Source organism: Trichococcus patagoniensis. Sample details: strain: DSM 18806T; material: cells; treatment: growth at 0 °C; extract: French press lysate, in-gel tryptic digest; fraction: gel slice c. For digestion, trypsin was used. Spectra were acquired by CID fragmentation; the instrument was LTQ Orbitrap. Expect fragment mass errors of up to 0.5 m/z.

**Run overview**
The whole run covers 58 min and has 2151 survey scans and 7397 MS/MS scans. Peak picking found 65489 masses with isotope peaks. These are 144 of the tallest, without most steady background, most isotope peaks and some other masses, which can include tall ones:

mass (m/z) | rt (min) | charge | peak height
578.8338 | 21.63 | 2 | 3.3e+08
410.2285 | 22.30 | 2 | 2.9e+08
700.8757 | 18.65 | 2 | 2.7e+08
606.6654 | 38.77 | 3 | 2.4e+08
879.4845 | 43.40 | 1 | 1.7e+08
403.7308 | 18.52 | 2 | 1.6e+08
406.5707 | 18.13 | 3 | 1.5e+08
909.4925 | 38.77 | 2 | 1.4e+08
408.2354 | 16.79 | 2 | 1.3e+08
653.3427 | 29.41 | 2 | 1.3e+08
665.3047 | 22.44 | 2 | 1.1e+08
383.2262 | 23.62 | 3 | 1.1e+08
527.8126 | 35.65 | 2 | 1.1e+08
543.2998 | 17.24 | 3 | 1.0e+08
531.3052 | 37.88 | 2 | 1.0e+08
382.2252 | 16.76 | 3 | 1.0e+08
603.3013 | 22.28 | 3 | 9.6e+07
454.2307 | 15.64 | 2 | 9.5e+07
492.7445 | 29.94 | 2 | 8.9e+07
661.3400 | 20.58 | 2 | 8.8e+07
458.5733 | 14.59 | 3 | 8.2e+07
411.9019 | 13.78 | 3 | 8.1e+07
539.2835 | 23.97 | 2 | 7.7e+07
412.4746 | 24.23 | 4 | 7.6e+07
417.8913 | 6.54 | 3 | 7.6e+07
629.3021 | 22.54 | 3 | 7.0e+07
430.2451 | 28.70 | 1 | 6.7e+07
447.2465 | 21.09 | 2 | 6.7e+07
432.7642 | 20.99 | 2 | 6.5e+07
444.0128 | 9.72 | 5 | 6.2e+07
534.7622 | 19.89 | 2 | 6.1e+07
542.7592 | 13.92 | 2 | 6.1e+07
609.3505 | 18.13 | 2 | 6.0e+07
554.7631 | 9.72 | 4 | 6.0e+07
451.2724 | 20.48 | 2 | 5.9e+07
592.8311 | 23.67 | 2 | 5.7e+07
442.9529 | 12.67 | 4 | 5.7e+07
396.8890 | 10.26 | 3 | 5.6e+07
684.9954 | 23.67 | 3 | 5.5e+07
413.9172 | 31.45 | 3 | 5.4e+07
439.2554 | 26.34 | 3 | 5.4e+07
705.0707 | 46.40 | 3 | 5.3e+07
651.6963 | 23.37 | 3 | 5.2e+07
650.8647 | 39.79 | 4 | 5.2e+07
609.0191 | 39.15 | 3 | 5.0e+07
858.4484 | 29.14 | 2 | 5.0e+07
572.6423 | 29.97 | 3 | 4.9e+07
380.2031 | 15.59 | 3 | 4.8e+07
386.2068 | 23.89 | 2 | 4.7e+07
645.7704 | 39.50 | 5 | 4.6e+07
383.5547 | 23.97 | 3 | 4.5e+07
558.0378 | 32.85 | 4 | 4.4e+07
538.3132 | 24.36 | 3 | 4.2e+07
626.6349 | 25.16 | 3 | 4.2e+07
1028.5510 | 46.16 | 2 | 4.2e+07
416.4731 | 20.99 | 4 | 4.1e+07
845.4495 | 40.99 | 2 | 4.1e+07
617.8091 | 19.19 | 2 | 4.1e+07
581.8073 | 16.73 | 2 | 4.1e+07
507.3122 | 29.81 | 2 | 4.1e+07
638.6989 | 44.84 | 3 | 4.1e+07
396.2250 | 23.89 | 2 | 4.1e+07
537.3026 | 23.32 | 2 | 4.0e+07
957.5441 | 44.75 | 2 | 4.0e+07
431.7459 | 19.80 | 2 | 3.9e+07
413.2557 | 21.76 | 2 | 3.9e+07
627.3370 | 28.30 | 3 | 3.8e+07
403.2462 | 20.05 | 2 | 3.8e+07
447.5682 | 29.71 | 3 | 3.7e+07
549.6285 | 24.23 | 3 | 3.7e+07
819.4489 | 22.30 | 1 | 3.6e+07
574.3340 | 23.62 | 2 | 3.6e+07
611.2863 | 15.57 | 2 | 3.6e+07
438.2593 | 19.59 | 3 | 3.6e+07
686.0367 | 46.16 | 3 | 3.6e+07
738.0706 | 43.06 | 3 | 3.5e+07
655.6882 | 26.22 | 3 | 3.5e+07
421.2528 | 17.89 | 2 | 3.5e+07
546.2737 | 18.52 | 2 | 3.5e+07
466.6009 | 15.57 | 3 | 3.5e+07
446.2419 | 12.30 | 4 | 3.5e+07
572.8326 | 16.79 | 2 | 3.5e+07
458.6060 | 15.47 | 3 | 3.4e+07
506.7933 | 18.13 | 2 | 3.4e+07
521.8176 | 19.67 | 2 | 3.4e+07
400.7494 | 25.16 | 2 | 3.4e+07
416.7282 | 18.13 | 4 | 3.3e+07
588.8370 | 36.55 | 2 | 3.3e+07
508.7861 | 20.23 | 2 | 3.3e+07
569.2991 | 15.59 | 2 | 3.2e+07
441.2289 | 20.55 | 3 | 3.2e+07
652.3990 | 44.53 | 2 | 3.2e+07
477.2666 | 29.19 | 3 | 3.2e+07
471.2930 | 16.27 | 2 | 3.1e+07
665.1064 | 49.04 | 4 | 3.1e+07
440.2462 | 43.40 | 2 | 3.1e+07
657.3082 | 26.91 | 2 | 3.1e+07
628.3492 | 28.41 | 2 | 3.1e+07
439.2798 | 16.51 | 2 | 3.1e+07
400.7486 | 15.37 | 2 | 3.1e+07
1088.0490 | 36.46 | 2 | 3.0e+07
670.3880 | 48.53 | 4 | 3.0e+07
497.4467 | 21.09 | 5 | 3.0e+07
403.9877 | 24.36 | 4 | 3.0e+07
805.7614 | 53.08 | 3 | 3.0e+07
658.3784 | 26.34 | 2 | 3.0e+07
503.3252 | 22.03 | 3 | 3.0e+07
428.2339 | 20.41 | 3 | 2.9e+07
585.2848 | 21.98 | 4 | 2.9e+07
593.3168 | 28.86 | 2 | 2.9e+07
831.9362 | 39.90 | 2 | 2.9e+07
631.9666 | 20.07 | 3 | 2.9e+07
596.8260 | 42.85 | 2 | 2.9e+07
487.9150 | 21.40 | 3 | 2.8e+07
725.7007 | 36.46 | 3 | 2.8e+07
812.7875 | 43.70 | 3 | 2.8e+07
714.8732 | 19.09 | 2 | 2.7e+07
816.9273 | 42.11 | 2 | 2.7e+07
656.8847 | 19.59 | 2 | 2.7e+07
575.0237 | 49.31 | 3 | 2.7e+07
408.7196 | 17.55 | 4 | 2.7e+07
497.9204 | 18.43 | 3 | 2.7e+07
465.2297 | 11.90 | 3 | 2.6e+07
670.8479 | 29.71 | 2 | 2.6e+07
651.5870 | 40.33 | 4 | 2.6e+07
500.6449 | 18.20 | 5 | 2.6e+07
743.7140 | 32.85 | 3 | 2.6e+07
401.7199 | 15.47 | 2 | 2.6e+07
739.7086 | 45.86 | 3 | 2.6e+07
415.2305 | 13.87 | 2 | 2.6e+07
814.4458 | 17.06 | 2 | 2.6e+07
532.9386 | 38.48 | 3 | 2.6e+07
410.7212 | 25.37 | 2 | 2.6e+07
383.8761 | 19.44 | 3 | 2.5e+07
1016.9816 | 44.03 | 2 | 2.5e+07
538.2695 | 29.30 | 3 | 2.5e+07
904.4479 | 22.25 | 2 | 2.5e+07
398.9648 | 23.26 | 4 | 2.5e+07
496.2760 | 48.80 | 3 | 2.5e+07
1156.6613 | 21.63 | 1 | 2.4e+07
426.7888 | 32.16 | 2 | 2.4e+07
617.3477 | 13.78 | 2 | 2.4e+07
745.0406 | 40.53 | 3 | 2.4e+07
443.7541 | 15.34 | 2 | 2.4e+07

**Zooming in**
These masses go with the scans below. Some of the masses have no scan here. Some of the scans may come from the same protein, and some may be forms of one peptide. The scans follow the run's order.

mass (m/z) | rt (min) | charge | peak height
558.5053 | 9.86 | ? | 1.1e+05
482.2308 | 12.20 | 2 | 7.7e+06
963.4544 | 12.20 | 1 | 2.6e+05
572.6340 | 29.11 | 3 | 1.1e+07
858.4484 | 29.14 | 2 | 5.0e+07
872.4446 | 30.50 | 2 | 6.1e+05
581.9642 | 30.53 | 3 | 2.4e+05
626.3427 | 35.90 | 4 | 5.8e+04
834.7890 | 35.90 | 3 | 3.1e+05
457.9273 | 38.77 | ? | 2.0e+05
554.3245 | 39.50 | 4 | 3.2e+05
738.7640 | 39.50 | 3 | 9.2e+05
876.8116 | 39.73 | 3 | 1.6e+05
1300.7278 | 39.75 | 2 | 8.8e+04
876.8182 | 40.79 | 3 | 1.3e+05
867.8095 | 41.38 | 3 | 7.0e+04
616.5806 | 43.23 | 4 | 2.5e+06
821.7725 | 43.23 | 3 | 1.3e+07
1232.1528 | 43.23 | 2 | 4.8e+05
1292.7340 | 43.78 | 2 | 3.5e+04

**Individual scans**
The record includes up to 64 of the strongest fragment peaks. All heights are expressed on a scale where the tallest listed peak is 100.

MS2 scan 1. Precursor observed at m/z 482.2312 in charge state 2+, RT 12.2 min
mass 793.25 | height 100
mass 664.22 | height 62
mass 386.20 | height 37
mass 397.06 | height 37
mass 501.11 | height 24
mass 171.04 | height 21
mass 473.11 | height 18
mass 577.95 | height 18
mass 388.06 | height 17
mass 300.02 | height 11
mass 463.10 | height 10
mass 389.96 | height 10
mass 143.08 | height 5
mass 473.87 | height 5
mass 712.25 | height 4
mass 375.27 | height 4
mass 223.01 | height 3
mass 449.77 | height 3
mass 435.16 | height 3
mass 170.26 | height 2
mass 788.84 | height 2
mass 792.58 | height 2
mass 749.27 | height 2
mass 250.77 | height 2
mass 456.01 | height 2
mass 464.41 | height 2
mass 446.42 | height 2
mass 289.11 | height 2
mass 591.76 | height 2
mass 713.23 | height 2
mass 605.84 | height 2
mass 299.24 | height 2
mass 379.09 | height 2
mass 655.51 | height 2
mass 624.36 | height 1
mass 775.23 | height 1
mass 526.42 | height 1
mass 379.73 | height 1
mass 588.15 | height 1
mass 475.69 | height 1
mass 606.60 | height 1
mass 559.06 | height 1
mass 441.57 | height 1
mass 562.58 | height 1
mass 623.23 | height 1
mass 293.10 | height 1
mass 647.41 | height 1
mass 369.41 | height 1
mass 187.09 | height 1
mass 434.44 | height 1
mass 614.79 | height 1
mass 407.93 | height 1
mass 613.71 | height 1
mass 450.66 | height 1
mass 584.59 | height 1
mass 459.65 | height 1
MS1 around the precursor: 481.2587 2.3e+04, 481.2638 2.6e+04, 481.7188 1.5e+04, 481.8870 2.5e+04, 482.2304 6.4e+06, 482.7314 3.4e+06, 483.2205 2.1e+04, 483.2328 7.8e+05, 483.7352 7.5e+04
Assignment: AVEYDPNR
Match confidence: confident, 99%
From: Large ribosomal subunit protein uL2 (rplB, A0A2T5IPC1)
Ions assigned: 143.08 -> a2+, 171.04 -> b2+, 300.02 -> b3+, 386.20 -> y3+, 388.06 -> y6-H2O++, 397.06 -> y6++, 435.16 -> a4+, 463.10 -> b4+, 473.11 -> p-H2O++, 501.11 -> y4+, 577.95 -> b5+, 664.22 -> y5+, 793.25 -> y6+

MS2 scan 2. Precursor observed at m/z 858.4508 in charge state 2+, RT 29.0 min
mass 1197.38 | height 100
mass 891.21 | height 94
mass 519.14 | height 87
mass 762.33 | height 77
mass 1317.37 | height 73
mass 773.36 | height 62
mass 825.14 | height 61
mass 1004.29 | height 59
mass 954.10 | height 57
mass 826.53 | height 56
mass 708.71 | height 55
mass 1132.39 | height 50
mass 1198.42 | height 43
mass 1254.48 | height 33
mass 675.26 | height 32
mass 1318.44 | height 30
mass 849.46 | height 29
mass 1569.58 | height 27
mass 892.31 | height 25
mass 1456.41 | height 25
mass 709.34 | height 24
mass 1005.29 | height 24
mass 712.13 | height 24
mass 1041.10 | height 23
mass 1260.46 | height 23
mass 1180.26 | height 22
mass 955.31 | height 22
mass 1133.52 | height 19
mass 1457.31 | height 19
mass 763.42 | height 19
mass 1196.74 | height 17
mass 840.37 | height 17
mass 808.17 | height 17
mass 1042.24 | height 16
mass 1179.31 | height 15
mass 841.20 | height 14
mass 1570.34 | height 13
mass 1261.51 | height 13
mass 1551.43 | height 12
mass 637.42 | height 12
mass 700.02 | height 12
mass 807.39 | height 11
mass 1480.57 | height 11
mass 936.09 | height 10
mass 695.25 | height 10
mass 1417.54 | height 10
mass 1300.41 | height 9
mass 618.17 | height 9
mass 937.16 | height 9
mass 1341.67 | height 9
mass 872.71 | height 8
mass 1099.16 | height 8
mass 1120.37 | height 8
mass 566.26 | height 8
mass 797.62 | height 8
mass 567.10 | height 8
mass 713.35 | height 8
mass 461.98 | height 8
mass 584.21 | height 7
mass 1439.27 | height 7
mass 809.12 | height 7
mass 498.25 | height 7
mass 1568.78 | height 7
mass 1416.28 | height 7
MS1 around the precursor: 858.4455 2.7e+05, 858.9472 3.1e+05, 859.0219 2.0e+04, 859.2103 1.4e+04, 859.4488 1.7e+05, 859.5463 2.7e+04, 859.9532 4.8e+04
Assignment: GIEVGQQIESGVGSDIK
Match confidence: confident, 99%
From: Large ribosomal subunit protein uL2 (rplB, A0A2T5IPC1)
Ions assigned: 461.98 -> y4+, 519.14 -> y5+, 584.21 -> b6+, 618.17 -> y6+, 675.26 -> y7+, 695.25 -> b7-NH3+, 708.71 -> y14++, 712.13 -> b7+, 762.33 -> y8+, 763.42 -> y8+ isotope, 773.36 -> y15++, 808.17 -> b8-NH3+, 809.12 -> b8-NH3+ isotope, 825.14 -> b8+, 849.46 -> p-H2O++, 891.21 -> y9+, 892.31 -> y9+ isotope, 954.10 -> b9+, 1004.29 -> y10+, 1005.29 -> y10+ isotope, 1132.39 -> y11+, 1133.52 -> y11+ isotope, 1179.31 -> b12-H2O+, 1180.26 -> b12-NH3+, 1197.38 -> b12+, 1198.42 -> b12+ isotope, 1254.48 -> b13+, 1260.46 -> y12+, 1261.51 -> y12+ isotope, 1300.41 -> y13-NH3+, 1317.37 -> y13+, 1318.44 -> y13+ isotope, 1341.67 -> b14+, 1416.28 -> y14+, 1439.27 -> b15-NH3+, 1456.41 -> b15+, 1457.31 -> b15+ isotope, 1551.43 -> b16-H2O+, 1569.58 -> b16+

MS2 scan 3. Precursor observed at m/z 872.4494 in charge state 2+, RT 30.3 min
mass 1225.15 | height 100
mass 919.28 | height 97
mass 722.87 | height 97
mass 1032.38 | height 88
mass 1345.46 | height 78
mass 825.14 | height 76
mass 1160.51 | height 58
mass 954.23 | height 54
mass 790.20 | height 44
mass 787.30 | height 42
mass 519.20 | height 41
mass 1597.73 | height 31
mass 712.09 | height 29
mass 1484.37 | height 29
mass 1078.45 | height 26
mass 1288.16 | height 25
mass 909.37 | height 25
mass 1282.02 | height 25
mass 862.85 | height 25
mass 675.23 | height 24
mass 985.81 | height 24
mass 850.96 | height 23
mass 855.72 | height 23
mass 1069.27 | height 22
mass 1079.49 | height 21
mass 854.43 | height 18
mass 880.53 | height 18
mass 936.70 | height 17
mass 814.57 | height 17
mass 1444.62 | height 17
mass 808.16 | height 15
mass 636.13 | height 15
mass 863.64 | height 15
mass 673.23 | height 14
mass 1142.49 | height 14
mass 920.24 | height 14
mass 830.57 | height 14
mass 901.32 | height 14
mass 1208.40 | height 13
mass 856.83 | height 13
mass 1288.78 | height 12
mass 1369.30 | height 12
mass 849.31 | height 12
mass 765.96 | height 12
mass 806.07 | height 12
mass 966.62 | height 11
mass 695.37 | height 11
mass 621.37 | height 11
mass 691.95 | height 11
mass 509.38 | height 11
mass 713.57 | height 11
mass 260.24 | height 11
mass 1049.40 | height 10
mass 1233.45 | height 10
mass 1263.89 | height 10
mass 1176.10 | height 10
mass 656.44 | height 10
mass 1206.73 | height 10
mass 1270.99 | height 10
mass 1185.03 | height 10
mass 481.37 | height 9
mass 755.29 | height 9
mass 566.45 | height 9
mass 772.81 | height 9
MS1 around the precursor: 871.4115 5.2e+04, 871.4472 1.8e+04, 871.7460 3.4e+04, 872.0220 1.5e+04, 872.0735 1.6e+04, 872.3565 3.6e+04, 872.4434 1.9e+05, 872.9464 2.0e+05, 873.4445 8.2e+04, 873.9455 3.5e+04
Compared with scan 2, this peptide measures about 28.00 Da heavier. The peaks in common include scan 2's b7+, b8+, b9+, y5+ and y7+. Moved by the same mass: that scan's b12+ to 1225.15, b14+ to 1369.30, b15+ to 1484.37, b16+ to 1597.73, y8+ to 790.20.
Assignment: GIEVGQQIES[Formyl]GVGSDIK
Match confidence: probable, 90%
From: Large ribosomal subunit protein uL2 (rplB, A0A2T5IPC1)
Ions assigned: 260.24 -> y2+, 519.20 -> y5+, 673.23 -> y13++, 675.23 -> y7+, 712.09 -> b7+, 722.87 -> y14++, 787.30 -> y15++, 790.20 -> y8+, 808.16 -> b8-NH3+, 825.14 -> b8+, 901.32 -> y9-H2O+, 919.28 -> y9+, 920.24 -> y9+ isotope, 954.23 -> b9+, 1032.38 -> y10+, 1069.27 -> b10+, 1160.51 -> y11+, 1208.40 -> b12-NH3+, 1225.15 -> b12+, 1345.46 -> y13+, 1369.30 -> b14+, 1444.62 -> y14+, 1484.37 -> b15+, 1597.73 -> b16+

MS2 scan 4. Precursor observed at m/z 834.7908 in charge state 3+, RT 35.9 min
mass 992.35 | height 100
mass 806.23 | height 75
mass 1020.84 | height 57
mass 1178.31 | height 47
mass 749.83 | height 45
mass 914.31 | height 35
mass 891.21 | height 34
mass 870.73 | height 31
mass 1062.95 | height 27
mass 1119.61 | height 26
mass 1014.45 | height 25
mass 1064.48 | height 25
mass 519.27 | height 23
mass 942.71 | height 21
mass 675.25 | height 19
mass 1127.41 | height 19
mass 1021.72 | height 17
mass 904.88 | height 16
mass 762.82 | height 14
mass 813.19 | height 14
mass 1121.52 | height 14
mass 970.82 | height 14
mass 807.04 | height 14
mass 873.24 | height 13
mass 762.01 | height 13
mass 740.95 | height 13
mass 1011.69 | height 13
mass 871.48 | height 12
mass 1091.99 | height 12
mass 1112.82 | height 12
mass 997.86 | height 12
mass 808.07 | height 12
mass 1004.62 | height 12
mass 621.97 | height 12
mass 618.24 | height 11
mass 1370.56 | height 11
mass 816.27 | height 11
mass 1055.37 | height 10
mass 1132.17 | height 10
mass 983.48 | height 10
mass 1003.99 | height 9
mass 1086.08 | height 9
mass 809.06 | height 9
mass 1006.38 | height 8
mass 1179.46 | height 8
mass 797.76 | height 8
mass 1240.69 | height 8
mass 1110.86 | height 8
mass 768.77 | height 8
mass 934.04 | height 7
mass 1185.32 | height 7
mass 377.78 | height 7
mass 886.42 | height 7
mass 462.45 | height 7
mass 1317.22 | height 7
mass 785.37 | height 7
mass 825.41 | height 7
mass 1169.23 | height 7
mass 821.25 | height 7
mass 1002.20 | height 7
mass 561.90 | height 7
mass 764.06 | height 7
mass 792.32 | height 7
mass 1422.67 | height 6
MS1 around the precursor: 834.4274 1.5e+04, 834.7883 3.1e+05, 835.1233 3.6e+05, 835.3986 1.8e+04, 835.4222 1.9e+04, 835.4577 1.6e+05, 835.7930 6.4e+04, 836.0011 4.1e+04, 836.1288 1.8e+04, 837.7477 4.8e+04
Against scan 2, the neutral mass is about 786.46 Da heavier. Recurring here: that scan's y5+, y6+, y7+, y9+ and y10+. Shifted by that mass: scan 2's b6+ to 1370.56 (b13+ here).
Assignment: TYIIAPKGIEVGQQIESGVGSDIK
Match confidence: confident, 99%
From: Large ribosomal subunit protein uL2 (rplB, A0A2T5IPC1)
Ions assigned: 519.27 -> y5+, 618.24 -> y6+, 621.97 -> b12++ or y12-H2O++, 675.25 -> y7+, 740.95 -> b14-H2O++ or y22-H2O+++, 749.83 -> b14++, 806.23 -> b15++, 870.73 -> b16++, 873.24 -> y9-H2O+, 891.21 -> y9+, 914.31 -> b17++, 934.04 -> b18-H2O++, 942.71 -> b18++, 970.82 -> y19++, 983.48 -> b19-H2O++, 992.35 -> b19++, 1004.62 -> y10+, 1006.38 -> y20++, 1020.84 -> b20++, 1062.95 -> y21++, 1064.48 -> b21++, 1119.61 -> y22++, 1178.31 -> b23++, 1370.56 -> b13+

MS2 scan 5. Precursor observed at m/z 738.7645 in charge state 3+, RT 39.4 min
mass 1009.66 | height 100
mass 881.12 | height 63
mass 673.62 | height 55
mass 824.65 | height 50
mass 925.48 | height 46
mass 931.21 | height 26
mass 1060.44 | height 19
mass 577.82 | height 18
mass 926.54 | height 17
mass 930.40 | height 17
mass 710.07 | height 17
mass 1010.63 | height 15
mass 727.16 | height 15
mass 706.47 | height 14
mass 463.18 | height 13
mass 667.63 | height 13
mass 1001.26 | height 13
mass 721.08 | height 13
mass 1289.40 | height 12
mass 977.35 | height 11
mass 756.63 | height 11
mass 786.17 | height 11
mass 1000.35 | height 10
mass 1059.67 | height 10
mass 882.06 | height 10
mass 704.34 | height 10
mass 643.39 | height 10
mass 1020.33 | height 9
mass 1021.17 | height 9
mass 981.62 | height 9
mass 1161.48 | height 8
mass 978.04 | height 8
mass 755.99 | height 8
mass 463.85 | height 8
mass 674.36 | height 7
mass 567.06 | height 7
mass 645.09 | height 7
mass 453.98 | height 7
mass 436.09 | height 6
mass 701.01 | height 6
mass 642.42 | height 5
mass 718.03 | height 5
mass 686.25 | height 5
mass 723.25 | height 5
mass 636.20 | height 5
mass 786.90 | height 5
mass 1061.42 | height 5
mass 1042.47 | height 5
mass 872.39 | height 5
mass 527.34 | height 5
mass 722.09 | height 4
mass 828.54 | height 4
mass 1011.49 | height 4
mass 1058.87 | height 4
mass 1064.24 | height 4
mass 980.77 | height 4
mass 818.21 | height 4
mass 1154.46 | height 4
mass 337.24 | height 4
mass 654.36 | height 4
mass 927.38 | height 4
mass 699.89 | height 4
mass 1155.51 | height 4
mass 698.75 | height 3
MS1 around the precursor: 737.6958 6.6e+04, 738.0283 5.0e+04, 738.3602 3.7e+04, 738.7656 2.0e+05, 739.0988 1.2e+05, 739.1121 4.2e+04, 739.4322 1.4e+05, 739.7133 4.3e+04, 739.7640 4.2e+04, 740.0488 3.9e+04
Assignment: PVGTVIHNIETKPGKGGQLIR
Match confidence: confident, 99%
From: Large ribosomal subunit protein uL2 (rplB, A0A2T5IPC1)
Ions assigned: 436.09 -> b5-H2O+, 453.98 -> b5+, 463.18 -> y9++ or b13+++, 527.34 -> y10++, 567.06 -> b6+, 577.82 -> y11++, 642.42 -> y12++, 643.39 -> y6+, 645.09 -> b12++, 673.62 -> y19+++, 686.25 -> b7-H2O+, 698.75 -> y13++, 704.34 -> b7+, 706.47 -> y20+++, 755.99 -> y14++, 786.17 -> b15++, 818.21 -> b8+, 824.65 -> y15++, 881.12 -> y16++, 925.48 -> y9+, 926.54 -> y9+ isotope, 930.40 -> y17++, 931.21 -> b9+, 1000.35 -> y19-H2O++, 1009.66 -> y19++, 1020.33 -> b20++, 1042.47 -> b10-H2O+, 1058.87 -> y20++, 1060.44 -> b10+, 1061.42 -> b10+ isotope, 1154.46 -> y11+, 1161.48 -> b11+, 1289.40 -> b12+

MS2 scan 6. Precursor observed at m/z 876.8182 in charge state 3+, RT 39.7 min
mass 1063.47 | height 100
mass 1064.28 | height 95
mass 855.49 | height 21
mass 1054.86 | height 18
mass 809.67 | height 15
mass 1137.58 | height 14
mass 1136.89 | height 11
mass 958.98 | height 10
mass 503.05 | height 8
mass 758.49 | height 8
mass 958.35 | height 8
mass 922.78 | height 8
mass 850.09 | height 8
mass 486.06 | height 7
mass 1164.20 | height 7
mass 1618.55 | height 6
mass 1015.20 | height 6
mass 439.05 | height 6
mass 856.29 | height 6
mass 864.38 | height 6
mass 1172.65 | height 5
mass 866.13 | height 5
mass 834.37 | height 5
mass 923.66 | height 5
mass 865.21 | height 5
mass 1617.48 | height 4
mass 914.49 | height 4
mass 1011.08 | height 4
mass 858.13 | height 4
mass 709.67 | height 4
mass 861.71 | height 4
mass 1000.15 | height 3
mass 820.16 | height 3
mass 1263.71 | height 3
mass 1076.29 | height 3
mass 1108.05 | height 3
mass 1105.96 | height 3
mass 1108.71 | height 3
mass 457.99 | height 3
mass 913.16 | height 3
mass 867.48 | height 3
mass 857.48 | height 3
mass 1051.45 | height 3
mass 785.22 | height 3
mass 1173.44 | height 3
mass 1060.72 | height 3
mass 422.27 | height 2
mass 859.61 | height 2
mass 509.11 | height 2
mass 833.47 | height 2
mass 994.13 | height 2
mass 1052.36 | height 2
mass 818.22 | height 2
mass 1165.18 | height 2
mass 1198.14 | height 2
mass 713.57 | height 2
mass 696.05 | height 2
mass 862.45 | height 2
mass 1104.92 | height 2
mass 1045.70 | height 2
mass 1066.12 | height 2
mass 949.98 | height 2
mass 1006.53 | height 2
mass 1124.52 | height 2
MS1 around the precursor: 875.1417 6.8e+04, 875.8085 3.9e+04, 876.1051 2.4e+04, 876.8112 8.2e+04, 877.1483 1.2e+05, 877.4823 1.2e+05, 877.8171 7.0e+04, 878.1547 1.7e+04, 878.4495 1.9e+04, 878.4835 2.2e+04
Assignment: IGNAM[Oxidation]PLANIPVGTVIHNIET[Formyl]KPGK
Match confidence: likely, 75%
Next best: other (unlikely, 25%)
From: Large ribosomal subunit protein uL2 (rplB, A0A2T5IPC1), if the peptide is right
Ions assigned: 503.05 -> b5+, 758.49 -> y21+++, 809.67 -> y15++, 858.13 -> b17++, 866.13 -> y16++, 914.49 -> y8+, 958.98 -> y18++, 1015.20 -> y19++, 1051.45 -> y9+, 1054.86 -> y20-H2O++, 1063.47 -> y20++, 1108.71 -> b11+, 1137.58 -> y21++, 1172.65 -> y22++, 1263.71 -> y11+

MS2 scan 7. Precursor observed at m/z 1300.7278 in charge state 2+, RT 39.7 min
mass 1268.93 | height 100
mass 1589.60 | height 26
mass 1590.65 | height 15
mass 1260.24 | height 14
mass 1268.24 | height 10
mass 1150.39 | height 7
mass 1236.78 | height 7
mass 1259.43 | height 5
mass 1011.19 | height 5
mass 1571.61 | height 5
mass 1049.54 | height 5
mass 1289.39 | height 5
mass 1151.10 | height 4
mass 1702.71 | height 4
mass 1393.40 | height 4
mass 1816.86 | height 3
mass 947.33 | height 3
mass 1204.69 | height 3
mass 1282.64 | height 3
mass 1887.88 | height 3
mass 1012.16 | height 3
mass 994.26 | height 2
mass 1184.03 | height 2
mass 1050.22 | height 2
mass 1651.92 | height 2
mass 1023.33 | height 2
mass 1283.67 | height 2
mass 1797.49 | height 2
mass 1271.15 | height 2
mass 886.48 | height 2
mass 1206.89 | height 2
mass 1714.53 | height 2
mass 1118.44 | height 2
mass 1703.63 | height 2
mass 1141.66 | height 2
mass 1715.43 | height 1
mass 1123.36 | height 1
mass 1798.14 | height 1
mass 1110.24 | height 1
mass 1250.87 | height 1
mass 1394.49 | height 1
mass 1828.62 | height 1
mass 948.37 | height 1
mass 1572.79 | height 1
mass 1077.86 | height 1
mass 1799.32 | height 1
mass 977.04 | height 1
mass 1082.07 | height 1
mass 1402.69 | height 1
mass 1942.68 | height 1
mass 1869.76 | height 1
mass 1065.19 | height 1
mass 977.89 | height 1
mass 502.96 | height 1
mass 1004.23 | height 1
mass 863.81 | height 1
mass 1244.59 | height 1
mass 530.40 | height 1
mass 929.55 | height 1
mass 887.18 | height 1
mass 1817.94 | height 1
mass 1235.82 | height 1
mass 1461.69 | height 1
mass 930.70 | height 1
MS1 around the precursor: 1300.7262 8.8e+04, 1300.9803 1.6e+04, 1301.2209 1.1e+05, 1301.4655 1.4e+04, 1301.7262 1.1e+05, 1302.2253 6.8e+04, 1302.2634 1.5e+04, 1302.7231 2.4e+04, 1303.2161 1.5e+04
Assignment: IGNAM[Oxidation]PLANIPVGTVIHNIETKPGK
Match confidence: confident, 99%
From: Large ribosomal subunit protein uL2 (rplB, A0A2T5IPC1)
Ions assigned: 994.26 -> b10-NH3+, 1011.19 -> b10+, 1012.16 -> b10+ isotope, 1023.33 -> y9+, 1049.54 -> y20++, 1393.40 -> y13+, 1394.49 -> y13+ isotope, 1571.61 -> y15-H2O+, 1572.79 -> y15-H2O+ isotope, 1589.60 -> y15+, 1590.65 -> y15+ isotope, 1702.71 -> y16+, 1703.63 -> y16+ isotope, 1816.86 -> y17+, 1817.94 -> y17+ isotope, 1887.88 -> y18+

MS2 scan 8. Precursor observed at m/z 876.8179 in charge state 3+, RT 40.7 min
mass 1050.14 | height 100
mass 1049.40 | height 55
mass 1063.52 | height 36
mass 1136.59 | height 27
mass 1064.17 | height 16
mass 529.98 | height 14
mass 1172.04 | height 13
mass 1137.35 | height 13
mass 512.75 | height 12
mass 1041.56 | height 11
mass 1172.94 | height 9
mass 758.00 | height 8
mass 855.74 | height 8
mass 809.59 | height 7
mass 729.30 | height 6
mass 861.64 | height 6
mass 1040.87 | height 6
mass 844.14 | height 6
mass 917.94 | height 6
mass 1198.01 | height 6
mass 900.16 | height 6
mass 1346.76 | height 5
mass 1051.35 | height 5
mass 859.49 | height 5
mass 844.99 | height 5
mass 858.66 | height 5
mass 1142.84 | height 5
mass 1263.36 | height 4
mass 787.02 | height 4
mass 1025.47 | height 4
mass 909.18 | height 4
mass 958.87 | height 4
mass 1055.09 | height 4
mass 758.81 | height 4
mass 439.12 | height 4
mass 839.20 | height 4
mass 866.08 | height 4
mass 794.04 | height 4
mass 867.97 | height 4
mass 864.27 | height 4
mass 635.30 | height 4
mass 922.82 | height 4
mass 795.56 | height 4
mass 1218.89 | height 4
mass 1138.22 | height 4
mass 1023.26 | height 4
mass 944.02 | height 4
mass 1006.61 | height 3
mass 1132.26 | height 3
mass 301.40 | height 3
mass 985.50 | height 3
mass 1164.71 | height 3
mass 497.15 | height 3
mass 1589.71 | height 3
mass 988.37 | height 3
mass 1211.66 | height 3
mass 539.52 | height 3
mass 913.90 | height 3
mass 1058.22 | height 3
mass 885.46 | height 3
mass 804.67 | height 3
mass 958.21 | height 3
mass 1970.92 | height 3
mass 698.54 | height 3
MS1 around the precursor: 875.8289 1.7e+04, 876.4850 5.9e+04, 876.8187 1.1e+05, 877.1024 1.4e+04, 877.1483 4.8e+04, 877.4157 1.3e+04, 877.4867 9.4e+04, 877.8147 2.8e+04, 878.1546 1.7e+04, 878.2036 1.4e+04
Assignment: IGNAM[Oxidation]PLANIPVGT[Formyl]VIHNIETKPGK
Match confidence: likely, 80%
Next best: other (unlikely, 20%)
From: Large ribosomal subunit protein uL2 (rplB, A0A2T5IPC1), if the peptide is right
Ions assigned: 512.75 -> y9++, 529.98 -> y5+, 809.59 -> y15++, 866.08 -> y16++, 958.87 -> y18++, 985.50 -> b19++, 1050.14 -> b20++, 1063.52 -> y20++, 1136.59 -> y10+, 1164.71 -> b22++, 1346.76 -> y12-H2O+

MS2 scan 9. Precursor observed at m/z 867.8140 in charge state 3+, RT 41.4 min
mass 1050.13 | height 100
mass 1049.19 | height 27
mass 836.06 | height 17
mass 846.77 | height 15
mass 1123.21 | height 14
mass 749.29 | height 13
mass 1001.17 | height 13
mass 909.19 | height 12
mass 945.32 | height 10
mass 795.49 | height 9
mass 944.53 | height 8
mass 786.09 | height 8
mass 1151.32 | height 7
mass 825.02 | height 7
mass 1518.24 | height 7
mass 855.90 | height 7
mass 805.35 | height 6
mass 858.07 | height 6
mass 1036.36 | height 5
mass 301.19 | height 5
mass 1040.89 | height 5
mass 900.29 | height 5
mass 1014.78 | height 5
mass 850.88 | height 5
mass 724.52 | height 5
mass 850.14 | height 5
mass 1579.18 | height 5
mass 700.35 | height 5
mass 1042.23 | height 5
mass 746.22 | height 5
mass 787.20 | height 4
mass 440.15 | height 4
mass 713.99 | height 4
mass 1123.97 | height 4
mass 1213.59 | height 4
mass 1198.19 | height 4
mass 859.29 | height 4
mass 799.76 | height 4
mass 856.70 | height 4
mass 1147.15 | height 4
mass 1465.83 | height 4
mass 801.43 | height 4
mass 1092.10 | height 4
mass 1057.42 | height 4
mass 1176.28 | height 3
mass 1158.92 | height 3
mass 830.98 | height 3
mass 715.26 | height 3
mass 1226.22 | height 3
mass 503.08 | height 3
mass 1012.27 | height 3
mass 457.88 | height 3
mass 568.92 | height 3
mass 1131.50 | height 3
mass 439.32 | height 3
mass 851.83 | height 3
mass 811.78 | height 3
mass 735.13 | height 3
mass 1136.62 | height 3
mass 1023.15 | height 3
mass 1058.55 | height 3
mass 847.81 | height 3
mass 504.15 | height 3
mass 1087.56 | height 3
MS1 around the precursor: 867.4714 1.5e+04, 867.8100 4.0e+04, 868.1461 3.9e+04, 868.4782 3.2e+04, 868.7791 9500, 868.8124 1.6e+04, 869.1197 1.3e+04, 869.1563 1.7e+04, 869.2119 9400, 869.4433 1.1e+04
Assignment: IGN[Deamidated]AM[Oxidation]PLANIPVGTVIHNIETKPGK
Match confidence: likely, 70%
Next best: IGNAM[Oxidation]PLAN[Deamidated]IPVGTVIHNIETKPGK (unlikely, 15%); other (unlikely, 15%)
The peaks do not settle the modification site.
From: Large ribosomal subunit protein uL2 (rplB, A0A2T5IPC1)
Ions assigned (best match): 301.19 -> y3+, 749.29 -> y21+++, 795.49 -> y15++, 909.19 -> y17++, 944.53 -> y18++, 1001.17 -> y19++, 1123.21 -> y21++, 1136.62 -> y10+, 1151.32 -> b22++, 1158.92 -> y22++, 1465.83 -> b15+

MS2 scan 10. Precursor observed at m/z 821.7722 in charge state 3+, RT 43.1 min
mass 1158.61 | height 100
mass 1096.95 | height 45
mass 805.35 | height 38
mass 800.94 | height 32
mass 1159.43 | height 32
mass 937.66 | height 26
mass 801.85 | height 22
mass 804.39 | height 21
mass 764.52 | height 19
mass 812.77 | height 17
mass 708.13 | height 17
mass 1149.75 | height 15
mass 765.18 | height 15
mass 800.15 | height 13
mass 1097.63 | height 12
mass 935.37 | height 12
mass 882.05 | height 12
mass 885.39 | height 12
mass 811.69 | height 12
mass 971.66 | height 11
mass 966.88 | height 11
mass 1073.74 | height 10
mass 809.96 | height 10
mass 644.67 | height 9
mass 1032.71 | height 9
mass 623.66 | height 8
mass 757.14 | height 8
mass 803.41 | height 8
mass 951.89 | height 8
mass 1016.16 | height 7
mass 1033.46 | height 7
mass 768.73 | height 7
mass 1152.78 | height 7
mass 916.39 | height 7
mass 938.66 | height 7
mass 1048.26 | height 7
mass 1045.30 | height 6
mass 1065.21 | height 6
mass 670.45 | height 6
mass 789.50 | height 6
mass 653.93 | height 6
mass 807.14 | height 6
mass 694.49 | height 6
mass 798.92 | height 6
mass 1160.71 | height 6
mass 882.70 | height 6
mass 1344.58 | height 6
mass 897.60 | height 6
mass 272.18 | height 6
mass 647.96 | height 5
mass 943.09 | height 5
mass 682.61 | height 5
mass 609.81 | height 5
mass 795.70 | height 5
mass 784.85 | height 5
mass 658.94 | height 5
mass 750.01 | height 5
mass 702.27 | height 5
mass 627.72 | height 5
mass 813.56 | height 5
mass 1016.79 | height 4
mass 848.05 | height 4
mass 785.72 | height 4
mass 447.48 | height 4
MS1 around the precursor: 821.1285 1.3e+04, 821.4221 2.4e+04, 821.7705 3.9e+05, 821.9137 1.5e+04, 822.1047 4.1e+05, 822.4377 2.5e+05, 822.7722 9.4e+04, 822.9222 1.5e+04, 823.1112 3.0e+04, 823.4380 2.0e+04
Assignment: AVEYDPNRTANIALIQYVDGIK
Match confidence: probable, 90%
From: Large ribosomal subunit protein uL2 (rplB, A0A2T5IPC1)
Ions assigned: 272.18 -> a3+, 694.49 -> y6+, 708.13 -> b13++, 765.18 -> b14++ or y20+++, 789.50 -> b7+, 804.39 -> y7-H2O+, 805.35 -> y7-NH3+, 885.39 -> b16++, 935.37 -> y8+, 966.88 -> b17++, 1016.79 -> b18++, 1073.74 -> y19-H2O++ or b19++, 1158.61 -> b21++, 1344.58 -> b12+

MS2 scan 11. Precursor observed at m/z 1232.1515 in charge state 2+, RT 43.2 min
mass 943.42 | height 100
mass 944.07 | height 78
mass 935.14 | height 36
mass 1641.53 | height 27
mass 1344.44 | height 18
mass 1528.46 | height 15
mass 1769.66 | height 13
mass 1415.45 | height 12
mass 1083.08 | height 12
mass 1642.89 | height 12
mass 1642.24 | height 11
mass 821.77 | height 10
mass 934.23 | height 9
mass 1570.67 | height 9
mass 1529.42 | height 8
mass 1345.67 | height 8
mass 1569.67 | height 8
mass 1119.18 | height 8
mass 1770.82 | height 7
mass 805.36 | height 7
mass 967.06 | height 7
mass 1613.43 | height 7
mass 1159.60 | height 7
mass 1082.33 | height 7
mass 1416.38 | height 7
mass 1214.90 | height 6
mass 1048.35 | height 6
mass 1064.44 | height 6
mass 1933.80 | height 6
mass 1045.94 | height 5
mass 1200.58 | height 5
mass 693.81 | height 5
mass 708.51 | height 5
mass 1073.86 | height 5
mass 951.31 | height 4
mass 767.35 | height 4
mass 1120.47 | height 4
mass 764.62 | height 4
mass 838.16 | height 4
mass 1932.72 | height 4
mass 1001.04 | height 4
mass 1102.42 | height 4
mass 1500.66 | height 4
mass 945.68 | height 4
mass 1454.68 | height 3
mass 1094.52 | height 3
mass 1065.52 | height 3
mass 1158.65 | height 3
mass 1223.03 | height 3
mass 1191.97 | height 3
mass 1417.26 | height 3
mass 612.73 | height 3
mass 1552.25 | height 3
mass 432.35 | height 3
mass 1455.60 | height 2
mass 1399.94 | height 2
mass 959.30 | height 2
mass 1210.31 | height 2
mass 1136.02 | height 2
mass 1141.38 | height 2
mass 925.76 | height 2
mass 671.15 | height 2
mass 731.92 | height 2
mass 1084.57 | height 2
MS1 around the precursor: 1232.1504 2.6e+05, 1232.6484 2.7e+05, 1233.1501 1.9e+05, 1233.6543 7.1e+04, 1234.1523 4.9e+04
Assignment: AVEYDPNRTANIALIQYVDGIK
Match confidence: confident, 99%
From: Large ribosomal subunit protein uL2 (rplB, A0A2T5IPC1)
Ions assigned: 934.23 -> y17-H2O++, 935.14 -> y8+, 943.42 -> y17++, 1001.04 -> y18++, 1048.35 -> y9+, 1082.33 -> y19++, 1223.03 -> p-H2O++, 1344.44 -> b12+, 1415.45 -> b13+, 1416.38 -> b13+ isotope, 1528.46 -> b14+, 1529.42 -> b14+ isotope, 1641.53 -> b15+, 1769.66 -> b16+, 1932.72 -> b17+, 1933.80 -> b17+ isotope

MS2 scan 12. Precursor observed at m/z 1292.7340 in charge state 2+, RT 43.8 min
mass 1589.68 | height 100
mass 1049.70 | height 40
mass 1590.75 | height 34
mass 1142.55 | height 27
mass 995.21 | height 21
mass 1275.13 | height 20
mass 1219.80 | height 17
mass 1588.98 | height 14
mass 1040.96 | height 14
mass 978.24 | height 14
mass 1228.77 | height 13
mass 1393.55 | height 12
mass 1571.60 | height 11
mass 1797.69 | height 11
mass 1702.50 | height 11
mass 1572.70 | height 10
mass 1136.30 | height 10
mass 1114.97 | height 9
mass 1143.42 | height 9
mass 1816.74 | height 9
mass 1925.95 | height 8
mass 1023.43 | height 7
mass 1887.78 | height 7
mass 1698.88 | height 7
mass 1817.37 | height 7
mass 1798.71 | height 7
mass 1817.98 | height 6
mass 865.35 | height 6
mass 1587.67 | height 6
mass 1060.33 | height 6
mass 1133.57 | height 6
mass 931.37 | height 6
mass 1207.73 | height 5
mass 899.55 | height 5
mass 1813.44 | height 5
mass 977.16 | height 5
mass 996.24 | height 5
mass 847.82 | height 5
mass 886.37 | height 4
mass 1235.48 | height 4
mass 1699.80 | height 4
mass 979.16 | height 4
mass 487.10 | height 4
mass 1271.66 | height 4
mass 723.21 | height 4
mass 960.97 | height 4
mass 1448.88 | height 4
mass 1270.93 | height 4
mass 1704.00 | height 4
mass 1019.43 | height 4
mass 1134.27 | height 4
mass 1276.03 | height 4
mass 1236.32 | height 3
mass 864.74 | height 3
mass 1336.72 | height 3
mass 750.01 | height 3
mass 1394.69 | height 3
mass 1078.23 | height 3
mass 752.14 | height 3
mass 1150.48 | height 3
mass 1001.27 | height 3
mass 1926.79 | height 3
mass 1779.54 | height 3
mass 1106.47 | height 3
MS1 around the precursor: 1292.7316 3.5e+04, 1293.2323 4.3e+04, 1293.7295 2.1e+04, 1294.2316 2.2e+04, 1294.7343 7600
Relative to scan 7, the neutral mass is about 15.99 Da lighter. The peaks in common include that scan's y9+, y13+, y15+, y16+, y17+, y18+ and y20++. Moved by the same mass: that scan's b10+ to 995.21.
Assignment: IGNAMPLANIPVGTVIHNIETKPGK
Match confidence: confident, 99%
From: Large ribosomal subunit protein uL2 (rplB, A0A2T5IPC1)
Ions assigned: 487.10 -> b5+, 865.35 -> b9-NH3+, 886.37 -> y8+, 978.24 -> b10-NH3+, 979.16 -> b10-NH3+ isotope, 995.21 -> b10+, 996.24 -> b10+ isotope, 1023.43 -> y9+, 1049.70 -> y20++, 1114.97 -> y21++, 1136.30 -> y10+, 1142.55 -> b22++, 1150.48 -> y22++, 1207.73 -> y23++, 1219.80 -> b24++, 1235.48 -> y11+, 1236.32 -> y11+ isotope, 1336.72 -> y12+, 1393.55 -> y13+, 1394.69 -> y13+ isotope, 1571.60 -> y15-H2O+, 1572.70 -> y15-H2O+ isotope, 1589.68 -> y15+, 1590.75 -> y15+ isotope, 1698.88 -> b17+, 1699.80 -> b17+ isotope, 1702.50 -> y16+, 1816.74 -> y17+, 1887.78 -> y18+, 1925.95 -> b19+, 1926.79 -> b19+ isotope

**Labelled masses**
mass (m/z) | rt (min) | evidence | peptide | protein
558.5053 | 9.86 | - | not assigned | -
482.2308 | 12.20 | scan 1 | AVEYDPNR | rplB
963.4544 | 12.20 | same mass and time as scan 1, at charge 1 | AVEYDPNR | rplB
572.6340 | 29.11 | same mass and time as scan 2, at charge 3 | GIEVGQQIESGVGSDIK | rplB
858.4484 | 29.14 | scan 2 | GIEVGQQIESGVGSDIK | rplB
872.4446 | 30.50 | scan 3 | GIEVGQQIES[Formyl]GVGSDIK | rplB
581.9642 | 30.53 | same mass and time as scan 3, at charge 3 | GIEVGQQIES[Formyl]GVGSDIK | rplB
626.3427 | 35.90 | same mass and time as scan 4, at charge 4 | TYIIAPKGIEVGQQIESGVGSDIK | rplB
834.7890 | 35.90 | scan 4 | TYIIAPKGIEVGQQIESGVGSDIK | rplB
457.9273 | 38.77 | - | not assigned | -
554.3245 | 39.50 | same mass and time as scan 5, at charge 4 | PVGTVIHNIETKPGKGGQLIR | rplB
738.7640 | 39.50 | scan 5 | PVGTVIHNIETKPGKGGQLIR | rplB
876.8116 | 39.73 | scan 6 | IGNAM[Oxidation]PLANIPVGTVIHNIET[Formyl]KPGK (uncertain) | rplB, if the peptide is right
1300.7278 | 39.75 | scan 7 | IGNAM[Oxidation]PLANIPVGTVIHNIETKPGK | rplB
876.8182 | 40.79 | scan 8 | IGNAM[Oxidation]PLANIPVGT[Formyl]VIHNIETKPGK (uncertain) | rplB, if the peptide is right
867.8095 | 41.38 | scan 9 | IGN[Deamidated]AM[Oxidation]PLANIPVGTVIHNIETKPGK (site uncertain) | rplB
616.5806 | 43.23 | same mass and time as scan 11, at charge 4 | AVEYDPNRTANIALIQYVDGIK | rplB
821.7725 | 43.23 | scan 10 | AVEYDPNRTANIALIQYVDGIK | rplB
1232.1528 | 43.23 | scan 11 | AVEYDPNRTANIALIQYVDGIK | rplB
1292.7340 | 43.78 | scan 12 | IGNAMPLANIPVGTVIHNIETKPGK | rplB

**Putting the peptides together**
- Scans 1, 2, 3, 4, 5, 7, 9, 10, 11 and 12: 6 peptides of Large ribosomal subunit protein uL2 (rplB, A0A2T5IPC1). These scans cover residues 80-156 of its 276 residues. Scans 6 and 8 may belong here too.